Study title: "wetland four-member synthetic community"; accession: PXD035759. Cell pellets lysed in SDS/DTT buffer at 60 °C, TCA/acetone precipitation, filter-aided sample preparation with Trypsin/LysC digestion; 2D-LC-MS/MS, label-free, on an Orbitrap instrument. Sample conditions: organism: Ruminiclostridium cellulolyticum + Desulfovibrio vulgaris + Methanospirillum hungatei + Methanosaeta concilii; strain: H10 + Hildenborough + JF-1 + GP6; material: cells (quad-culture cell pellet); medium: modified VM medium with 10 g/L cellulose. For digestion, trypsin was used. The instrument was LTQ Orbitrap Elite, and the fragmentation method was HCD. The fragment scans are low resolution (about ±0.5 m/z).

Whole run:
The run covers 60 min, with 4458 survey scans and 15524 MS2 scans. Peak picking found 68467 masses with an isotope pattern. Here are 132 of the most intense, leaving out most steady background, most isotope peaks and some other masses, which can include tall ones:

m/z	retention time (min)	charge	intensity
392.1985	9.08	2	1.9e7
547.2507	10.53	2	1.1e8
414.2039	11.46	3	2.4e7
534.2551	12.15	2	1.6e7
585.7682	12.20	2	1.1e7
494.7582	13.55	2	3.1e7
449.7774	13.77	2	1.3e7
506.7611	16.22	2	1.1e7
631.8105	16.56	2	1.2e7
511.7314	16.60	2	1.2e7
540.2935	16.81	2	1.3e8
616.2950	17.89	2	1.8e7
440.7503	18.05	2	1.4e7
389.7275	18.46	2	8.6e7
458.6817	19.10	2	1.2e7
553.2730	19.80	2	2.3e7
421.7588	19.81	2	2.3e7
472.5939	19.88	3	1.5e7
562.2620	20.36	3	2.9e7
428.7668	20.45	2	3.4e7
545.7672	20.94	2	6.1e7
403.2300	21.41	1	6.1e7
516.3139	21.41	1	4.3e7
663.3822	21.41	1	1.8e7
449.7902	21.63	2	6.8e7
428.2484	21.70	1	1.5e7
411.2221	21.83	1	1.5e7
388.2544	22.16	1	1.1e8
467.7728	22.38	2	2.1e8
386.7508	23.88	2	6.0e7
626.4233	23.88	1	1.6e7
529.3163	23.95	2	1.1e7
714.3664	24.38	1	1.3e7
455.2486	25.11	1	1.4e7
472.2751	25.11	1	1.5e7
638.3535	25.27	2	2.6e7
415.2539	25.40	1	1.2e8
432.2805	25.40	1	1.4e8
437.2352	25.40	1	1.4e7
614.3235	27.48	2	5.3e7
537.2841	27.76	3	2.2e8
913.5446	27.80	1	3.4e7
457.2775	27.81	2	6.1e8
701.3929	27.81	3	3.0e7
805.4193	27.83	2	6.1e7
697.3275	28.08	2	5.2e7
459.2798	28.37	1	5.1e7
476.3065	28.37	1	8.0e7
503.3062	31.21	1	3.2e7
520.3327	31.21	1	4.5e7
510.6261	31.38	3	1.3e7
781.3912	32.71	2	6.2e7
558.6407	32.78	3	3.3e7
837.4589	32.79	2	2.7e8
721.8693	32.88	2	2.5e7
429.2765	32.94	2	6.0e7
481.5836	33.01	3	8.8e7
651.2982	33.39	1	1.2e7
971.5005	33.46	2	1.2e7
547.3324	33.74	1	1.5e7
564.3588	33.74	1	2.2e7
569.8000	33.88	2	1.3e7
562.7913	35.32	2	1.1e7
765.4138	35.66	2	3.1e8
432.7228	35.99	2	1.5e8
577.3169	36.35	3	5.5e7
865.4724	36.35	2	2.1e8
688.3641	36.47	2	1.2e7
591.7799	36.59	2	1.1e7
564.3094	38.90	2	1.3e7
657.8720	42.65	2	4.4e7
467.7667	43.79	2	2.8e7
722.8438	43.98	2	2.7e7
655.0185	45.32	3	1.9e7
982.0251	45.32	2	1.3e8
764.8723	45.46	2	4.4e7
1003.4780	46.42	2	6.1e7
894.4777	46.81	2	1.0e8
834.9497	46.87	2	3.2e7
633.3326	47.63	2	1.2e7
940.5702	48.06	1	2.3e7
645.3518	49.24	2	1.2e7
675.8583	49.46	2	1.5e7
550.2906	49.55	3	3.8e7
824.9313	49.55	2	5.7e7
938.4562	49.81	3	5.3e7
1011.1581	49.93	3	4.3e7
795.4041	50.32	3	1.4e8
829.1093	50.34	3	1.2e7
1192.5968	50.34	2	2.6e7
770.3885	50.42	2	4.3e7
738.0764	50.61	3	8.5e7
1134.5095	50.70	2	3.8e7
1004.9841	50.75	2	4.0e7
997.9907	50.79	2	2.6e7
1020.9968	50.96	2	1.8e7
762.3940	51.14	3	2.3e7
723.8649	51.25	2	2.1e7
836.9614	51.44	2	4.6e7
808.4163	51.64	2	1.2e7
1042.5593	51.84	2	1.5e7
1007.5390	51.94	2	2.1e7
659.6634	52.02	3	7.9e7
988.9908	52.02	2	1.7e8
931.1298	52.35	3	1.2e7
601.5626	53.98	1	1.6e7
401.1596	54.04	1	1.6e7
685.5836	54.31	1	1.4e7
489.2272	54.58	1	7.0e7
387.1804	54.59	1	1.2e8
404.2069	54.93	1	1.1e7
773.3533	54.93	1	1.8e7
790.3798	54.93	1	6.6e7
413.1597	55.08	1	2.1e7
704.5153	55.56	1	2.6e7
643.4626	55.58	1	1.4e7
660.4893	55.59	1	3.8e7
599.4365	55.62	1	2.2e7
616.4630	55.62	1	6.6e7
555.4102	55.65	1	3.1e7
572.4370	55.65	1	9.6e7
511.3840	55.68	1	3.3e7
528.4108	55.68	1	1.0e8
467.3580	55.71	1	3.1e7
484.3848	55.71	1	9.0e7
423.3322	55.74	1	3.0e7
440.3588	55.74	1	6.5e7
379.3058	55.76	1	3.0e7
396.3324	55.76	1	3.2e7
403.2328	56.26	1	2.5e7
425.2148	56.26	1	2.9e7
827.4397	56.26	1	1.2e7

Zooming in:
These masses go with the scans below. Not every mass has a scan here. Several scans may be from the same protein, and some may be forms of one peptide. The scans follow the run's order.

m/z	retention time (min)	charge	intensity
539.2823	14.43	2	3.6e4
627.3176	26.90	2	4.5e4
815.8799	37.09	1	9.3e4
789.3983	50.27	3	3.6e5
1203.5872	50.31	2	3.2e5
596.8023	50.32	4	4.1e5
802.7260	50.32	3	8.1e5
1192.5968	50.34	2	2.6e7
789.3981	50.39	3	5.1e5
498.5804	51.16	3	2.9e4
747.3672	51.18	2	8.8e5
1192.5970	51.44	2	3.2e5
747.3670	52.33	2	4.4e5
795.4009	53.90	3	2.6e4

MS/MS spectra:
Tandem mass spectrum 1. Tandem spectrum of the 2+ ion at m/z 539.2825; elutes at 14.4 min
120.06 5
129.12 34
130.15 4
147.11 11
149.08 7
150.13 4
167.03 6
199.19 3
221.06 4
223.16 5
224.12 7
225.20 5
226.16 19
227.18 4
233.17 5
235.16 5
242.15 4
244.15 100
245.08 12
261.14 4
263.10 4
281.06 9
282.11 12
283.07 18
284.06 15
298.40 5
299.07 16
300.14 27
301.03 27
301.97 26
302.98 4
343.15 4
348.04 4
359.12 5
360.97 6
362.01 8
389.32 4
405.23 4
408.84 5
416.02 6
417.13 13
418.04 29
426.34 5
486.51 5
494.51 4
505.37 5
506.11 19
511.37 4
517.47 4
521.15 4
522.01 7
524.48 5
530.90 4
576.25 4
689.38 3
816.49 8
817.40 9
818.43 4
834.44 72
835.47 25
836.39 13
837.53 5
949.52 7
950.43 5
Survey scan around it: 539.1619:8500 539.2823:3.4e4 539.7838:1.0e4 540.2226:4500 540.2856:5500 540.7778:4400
Ions assigned: 120.06 Imm-F, 129.12 y1-H2O, 147.11 y1, 224.12 b2-H2O, 226.16 y2-H2O, 242.15 b2, 244.15 y2, 359.12 y3, 389.32 b3, 689.38 y6, 816.49 b7-H2O, 817.40 b7-NH3, 834.44 b7, 835.47 b7 iso1, 836.39 y7, 837.53 y7 iso1, 949.52 y8, 950.43 y8 iso1
First choice: KLFNTDDPK (prob. 99%)
Source protein: Extracellular solute-binding protein family 1 (Ccel_2112, B8I424)

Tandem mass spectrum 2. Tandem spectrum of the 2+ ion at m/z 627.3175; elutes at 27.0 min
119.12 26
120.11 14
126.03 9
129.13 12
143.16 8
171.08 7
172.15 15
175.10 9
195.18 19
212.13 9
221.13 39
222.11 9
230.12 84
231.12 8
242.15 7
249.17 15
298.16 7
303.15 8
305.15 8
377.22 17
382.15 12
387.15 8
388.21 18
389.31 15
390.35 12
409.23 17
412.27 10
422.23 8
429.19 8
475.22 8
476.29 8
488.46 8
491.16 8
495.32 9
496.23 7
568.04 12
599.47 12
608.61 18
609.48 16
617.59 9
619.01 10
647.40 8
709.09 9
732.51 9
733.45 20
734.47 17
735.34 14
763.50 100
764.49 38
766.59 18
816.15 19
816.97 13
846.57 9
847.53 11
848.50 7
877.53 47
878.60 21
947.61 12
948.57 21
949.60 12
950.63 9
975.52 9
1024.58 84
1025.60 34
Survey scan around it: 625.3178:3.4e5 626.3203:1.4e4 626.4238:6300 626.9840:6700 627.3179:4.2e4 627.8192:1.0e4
Ions assigned: 120.11 Imm-F, 175.10 y1, 212.13 b2-H2O, 230.12 b2, 377.22 b3, 409.23 y3, 491.16 b4, 647.40 a6, 732.51 b7, 763.50 y7, 764.49 y7 iso1, 877.53 y8, 878.60 y8 iso1, 1024.58 y9, 1025.60 y9 iso1
First choice: TQFNPSGIAYR (prob. 99%)
Source protein: Extracellular solute-binding protein family 1 (Ccel_2112, B8I424)

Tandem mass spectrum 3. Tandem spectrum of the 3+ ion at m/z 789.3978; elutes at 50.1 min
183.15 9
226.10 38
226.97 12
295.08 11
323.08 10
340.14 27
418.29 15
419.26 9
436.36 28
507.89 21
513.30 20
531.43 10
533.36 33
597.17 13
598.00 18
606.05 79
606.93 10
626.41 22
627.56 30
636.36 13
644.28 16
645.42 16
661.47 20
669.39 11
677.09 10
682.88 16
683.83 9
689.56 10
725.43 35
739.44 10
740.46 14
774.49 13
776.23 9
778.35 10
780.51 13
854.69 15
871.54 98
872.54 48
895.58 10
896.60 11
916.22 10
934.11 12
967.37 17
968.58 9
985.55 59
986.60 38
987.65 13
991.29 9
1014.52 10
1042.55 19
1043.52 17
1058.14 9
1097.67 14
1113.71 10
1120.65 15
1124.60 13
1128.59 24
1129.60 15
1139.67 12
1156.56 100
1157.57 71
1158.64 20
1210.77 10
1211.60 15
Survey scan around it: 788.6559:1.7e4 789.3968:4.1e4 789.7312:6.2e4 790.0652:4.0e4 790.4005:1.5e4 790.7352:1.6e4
Ions assigned: 418.29 y4, 436.36 y8++, 513.30 b4, 533.36 y5, 606.05 y11++, 626.41 b5, 627.56 b11++, 661.47 y6, 725.43 b6, 739.44 b13-H2O++, 774.49 y7, 871.54 y8, 872.54 y8 iso1, 985.55 y9, 986.60 y9 iso1, 1014.52 a9, 1042.55 b9, 1113.71 y10, 1156.56 b10, 1157.57 b10 iso1, 1210.77 y11
First choice: DIFHIVD[-18.0106]GYNPQNPIQDGTIK (prob. 85%); else another sequence or form (prob. 15%)
Source protein: Extracellular solute-binding protein family 1 (Ccel_2112, B8I424)

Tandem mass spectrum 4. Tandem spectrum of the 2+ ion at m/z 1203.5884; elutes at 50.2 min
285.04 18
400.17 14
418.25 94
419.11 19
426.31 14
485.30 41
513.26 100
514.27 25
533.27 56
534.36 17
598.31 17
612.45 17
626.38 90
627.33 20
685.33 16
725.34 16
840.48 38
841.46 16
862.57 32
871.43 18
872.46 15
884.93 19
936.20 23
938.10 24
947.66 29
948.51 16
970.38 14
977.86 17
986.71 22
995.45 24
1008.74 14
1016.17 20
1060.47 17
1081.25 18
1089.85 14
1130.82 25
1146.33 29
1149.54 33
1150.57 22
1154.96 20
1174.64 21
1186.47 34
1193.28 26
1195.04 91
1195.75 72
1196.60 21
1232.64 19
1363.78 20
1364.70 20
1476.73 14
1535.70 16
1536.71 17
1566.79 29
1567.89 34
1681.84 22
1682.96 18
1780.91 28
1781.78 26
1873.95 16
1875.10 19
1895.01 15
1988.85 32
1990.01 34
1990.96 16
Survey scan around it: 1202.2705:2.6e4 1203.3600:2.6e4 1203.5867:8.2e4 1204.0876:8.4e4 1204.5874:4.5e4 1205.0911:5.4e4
Ions assigned: none made
First choice: none found

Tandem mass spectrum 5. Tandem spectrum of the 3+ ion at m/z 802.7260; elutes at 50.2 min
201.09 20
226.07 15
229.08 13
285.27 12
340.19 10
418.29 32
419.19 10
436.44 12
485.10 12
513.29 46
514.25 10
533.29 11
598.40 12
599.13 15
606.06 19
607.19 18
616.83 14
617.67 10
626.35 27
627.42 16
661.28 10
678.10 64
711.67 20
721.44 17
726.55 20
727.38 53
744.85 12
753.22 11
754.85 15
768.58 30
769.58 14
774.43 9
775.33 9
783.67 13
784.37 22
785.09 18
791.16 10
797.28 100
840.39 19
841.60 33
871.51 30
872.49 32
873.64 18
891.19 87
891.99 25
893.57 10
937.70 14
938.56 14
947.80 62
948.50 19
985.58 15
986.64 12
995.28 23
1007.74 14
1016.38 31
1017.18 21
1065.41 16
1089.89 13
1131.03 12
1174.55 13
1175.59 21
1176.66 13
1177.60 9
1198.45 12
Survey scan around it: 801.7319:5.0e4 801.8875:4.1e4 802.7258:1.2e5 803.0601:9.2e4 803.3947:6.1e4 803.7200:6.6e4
Ions assigned: none made
First choice: none found

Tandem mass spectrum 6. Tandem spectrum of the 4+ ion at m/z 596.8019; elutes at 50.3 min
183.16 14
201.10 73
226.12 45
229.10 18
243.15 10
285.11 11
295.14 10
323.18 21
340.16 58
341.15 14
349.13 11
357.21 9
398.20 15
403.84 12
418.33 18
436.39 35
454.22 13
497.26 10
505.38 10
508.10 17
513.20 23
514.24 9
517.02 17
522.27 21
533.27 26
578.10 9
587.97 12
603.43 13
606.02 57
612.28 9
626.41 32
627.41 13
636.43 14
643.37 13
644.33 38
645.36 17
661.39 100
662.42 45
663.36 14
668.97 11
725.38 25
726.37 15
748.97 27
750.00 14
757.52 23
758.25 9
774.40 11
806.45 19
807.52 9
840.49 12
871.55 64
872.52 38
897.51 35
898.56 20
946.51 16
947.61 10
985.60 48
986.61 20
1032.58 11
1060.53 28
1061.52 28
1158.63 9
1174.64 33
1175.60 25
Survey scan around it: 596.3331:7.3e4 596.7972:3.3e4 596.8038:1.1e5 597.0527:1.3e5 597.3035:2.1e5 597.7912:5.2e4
Compared with scan 3, this peptide measures about 18.01 Da heavier. The peaks in common include that scan's y4, y5, y6, y7, y8, y8++, y9 and y11++. Moved by the same mass, divided by the ion's charge: that scan's b9 to 1060.53, b10 to 1174.64, b11++ to 636.43.
Ions assigned: 201.10 a2, 229.10 b2, 418.33 y4, 436.39 y8++, 513.20 b4, 514.24 b4 iso1, 533.27 y5, 587.97 b10++, 606.02 y11++, 626.41 b5, 627.41 b5 iso1, 636.43 b11++, 643.37 y6-H2O, 644.33 y6-NH3, 645.36 y6-NH3 iso1, 661.39 y6, 662.42 y6 iso1, 725.38 b6, 726.37 b6 iso1, 774.40 y7, 840.49 b7, 871.55 y8, 872.52 y8 iso1, 897.51 b8, 898.56 b8 iso1, 985.60 y9, 986.61 y9 iso1, 1032.58 a9, 1060.53 b9, 1174.64 b10, 1175.60 b10 iso1
First choice: DIFHIVDGYNPQNPIQDGTIK (prob. 99%)
Source protein: Extracellular solute-binding protein family 1 (Ccel_2112, B8I424)

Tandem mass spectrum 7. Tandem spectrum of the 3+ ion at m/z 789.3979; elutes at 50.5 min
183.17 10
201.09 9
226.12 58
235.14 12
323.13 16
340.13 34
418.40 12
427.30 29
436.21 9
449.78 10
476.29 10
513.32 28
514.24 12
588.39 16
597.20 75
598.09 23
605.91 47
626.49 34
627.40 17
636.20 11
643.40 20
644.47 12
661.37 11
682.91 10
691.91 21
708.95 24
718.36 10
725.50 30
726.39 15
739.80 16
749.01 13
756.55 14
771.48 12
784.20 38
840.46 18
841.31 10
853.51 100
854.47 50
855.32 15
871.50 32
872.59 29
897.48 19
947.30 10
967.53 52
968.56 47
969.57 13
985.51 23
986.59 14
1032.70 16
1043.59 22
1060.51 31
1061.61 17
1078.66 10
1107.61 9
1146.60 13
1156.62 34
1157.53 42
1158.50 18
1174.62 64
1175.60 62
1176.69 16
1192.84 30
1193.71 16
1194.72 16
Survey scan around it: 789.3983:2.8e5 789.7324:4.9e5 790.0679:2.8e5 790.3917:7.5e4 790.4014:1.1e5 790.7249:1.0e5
Ions assigned: none made
First choice: no confident match

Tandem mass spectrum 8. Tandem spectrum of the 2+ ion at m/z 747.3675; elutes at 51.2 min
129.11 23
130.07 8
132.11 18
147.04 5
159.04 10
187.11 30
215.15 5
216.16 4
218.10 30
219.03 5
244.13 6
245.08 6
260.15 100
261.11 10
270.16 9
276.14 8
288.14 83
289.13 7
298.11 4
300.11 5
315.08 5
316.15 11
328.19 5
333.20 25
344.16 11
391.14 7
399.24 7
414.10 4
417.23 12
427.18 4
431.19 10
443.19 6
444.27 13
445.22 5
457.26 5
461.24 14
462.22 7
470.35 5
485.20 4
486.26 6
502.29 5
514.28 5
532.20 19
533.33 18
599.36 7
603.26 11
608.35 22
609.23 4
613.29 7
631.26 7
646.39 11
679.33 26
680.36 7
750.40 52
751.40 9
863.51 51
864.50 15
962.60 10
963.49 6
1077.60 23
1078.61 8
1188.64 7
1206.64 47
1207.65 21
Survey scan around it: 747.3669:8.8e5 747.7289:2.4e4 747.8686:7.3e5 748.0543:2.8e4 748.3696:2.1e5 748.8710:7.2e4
Ions assigned: 129.11 y1-H2O, 147.04 y1, 159.04 Imm-W, 218.10 y2, 260.15 a2, 270.16 b2-H2O, 288.14 b2, 316.15 y3-NH3, 333.20 y3, 399.24 b3-H2O, 417.23 b3, 443.19 y4-H2O, 444.27 y4-NH3, 445.22 y4-NH3 iso1, 461.24 y4, 514.28 b4-H2O, 532.20 b4, 603.26 a5, 608.35 y5, 609.23 y5 iso1, 613.29 b5-H2O, 631.26 b5, 679.33 y6, 680.36 y6 iso1, 750.40 y7, 751.40 y7 iso1, 863.51 y8, 864.50 y8 iso1, 962.60 y9, 963.49 y9 iso1, 1077.60 y10, 1078.61 y10 iso1, 1188.64 y11-H2O, 1206.64 y11, 1207.65 y11 iso1
First choice: TWEDVIAAFQN[+0.9840]AK (prob. 95%)
Source protein: Extracellular solute-binding protein family 1 (Ccel_2112, B8I424)

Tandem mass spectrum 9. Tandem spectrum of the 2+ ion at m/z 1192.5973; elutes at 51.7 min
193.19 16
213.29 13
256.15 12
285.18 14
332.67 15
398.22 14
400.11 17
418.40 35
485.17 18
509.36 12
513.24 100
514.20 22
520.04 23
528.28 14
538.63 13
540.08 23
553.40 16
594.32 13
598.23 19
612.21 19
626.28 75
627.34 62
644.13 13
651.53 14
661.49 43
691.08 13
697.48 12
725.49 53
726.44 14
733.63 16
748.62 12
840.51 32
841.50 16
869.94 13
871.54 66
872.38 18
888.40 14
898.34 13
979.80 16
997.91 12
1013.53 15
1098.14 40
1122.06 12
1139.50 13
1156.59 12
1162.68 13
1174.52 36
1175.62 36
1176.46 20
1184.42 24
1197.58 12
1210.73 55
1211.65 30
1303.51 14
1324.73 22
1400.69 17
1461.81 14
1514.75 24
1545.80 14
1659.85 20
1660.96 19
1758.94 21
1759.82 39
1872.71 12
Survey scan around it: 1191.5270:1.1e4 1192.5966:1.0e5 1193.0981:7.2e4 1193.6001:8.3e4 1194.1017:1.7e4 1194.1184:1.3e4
Same neutral mass as scan 6, at another charge. Shared peaks include scan 6's b4, b5, b6, b7, b10, y4, y6 and y8.
Ions assigned: 418.40 y4, 513.24 b4, 514.20 b4 iso1, 626.28 b5, 661.49 y6, 697.48 a6, 725.49 b6, 726.44 b6 iso1, 840.51 b7, 841.50 b7 iso1, 871.54 y8, 872.38 y8 iso1, 1156.59 b10-H2O, 1174.52 b10, 1210.73 y11, 1211.65 y11 iso1, 1324.73 y12, 1659.85 y15, 1660.96 y15 iso1, 1758.94 y16
First choice: DIFHIVDGYNPQNPIQDGTIK (prob. 90%)
Source protein: Extracellular solute-binding protein family 1 (Ccel_2112, B8I424)

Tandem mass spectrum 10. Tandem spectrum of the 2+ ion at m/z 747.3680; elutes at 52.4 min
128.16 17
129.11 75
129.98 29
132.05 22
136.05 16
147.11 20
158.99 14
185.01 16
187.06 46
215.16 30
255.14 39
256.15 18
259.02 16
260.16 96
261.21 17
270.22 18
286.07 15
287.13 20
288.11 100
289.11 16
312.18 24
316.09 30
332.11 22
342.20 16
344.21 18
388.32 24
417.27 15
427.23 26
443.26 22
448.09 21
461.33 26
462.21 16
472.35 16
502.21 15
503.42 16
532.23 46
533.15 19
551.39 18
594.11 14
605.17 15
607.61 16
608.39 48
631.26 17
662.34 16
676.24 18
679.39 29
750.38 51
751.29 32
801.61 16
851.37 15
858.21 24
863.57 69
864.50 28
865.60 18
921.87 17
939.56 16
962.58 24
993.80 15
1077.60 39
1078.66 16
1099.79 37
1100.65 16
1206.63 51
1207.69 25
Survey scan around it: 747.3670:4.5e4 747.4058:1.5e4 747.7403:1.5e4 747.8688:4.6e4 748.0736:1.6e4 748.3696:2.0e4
The same precursor as scan 8. A modification may sit on another residue here, which would move the fragments between the two sites. Recurring here: scan 8's y4, y5, y6, y7, y8, y9, y10 and y11.
Ions assigned: 129.11 y1-H2O, 147.11 y1, 158.99 Imm-W, 260.16 a2, 270.22 b2-H2O, 288.11 b2, 332.11 y3, 417.27 b3, 443.26 y4-H2O, 461.33 y4, 532.23 b4, 533.15 b4 iso1, 608.39 y5, 631.26 b5, 662.34 y6-NH3, 679.39 y6, 750.38 y7, 751.29 y7 iso1, 863.57 y8, 864.50 y8 iso1, 962.58 y9, 1077.60 y10, 1078.66 y10 iso1, 1206.63 y11, 1207.69 y11 iso1
First choice: TWEDVIAAFQ[+0.9840]NAK (prob. 95%)
Source protein: Extracellular solute-binding protein family 1 (Ccel_2112, B8I424)

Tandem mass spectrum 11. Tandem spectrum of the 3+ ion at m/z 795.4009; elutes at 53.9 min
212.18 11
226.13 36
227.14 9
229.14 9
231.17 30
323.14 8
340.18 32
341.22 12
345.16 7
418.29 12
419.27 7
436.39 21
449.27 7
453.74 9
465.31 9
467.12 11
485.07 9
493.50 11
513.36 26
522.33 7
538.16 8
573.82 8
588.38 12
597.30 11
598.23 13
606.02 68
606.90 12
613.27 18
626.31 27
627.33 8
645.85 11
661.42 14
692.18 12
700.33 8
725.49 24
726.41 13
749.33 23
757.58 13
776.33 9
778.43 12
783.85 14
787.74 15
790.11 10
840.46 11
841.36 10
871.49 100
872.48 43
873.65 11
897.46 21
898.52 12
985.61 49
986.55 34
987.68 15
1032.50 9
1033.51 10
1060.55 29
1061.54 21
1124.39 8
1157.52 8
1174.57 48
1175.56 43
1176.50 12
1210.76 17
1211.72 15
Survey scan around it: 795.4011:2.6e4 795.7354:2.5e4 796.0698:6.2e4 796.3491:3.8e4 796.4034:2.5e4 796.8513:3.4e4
Same neutral mass as scan 9, in a different charge state, but 2 min later. Recurring here: scan 9's b5, b6, b7, b10, y4, y6, y8 and y11.
Ions assigned: 229.14 b2, 418.29 y4, 436.39 y8++, 449.27 b8++, 493.50 y9++, 513.36 b4, 606.02 y11++, 626.31 b5, 661.42 y6, 700.33 b12++, 725.49 b6, 726.41 b6 iso1, 757.58 b13++, 840.46 b7, 871.49 y8, 872.48 y8 iso1, 897.46 b8, 898.52 b8 iso1, 985.61 y9, 986.55 y9 iso1, 1060.55 b9, 1061.54 b9 iso1, 1157.52 b10-NH3, 1174.57 b10, 1175.56 b10 iso1, 1210.76 y11, 1211.72 y11 iso1
First choice: DIFHIVDGYNPQNPIQDGTIK (prob. 99%)
Source protein: Extracellular solute-binding protein family 1 (Ccel_2112, B8I424)

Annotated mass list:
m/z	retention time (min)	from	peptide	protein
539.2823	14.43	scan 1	KLFNTDDPK	Extracellular solute-binding protein family 1 (B8I424)
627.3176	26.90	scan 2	TQFNPSGIAYR	Extracellular solute-binding protein family 1 (B8I424)
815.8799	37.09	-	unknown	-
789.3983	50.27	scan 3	DIFHIVD[-18.0106]GYNPQNPIQDGTIK	Extracellular solute-binding protein family 1 (B8I424)
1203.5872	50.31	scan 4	unknown	-
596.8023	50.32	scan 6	DIFHIVDGYNPQNPIQDGTIK	Extracellular solute-binding protein family 1 (B8I424)
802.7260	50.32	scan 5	unknown	-
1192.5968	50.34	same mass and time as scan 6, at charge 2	DIFHIVDGYNPQNPIQDGTIK	Extracellular solute-binding protein family 1 (B8I424)
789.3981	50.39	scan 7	unknown	-
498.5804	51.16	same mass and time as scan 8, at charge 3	TWEDVIAAFQN[+0.9840]AK	Extracellular solute-binding protein family 1 (B8I424)
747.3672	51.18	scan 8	TWEDVIAAFQN[+0.9840]AK	Extracellular solute-binding protein family 1 (B8I424)
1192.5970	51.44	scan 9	DIFHIVDGYNPQNPIQDGTIK	Extracellular solute-binding protein family 1 (B8I424)
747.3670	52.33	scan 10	TWEDVIAAFQ[+0.9840]NAK	Extracellular solute-binding protein family 1 (B8I424)
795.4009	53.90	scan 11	DIFHIVDGYNPQNPIQDGTIK	Extracellular solute-binding protein family 1 (B8I424)

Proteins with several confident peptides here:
- Scans 1, 2, 3, 6, 8, 9, 10 and 11: 4 peptides of Extracellular solute-binding protein family 1 (Ccel_2112, B8I424). These scans cover residues 169-179, 185-193, 201-213 and 227-247 of its 449 residues.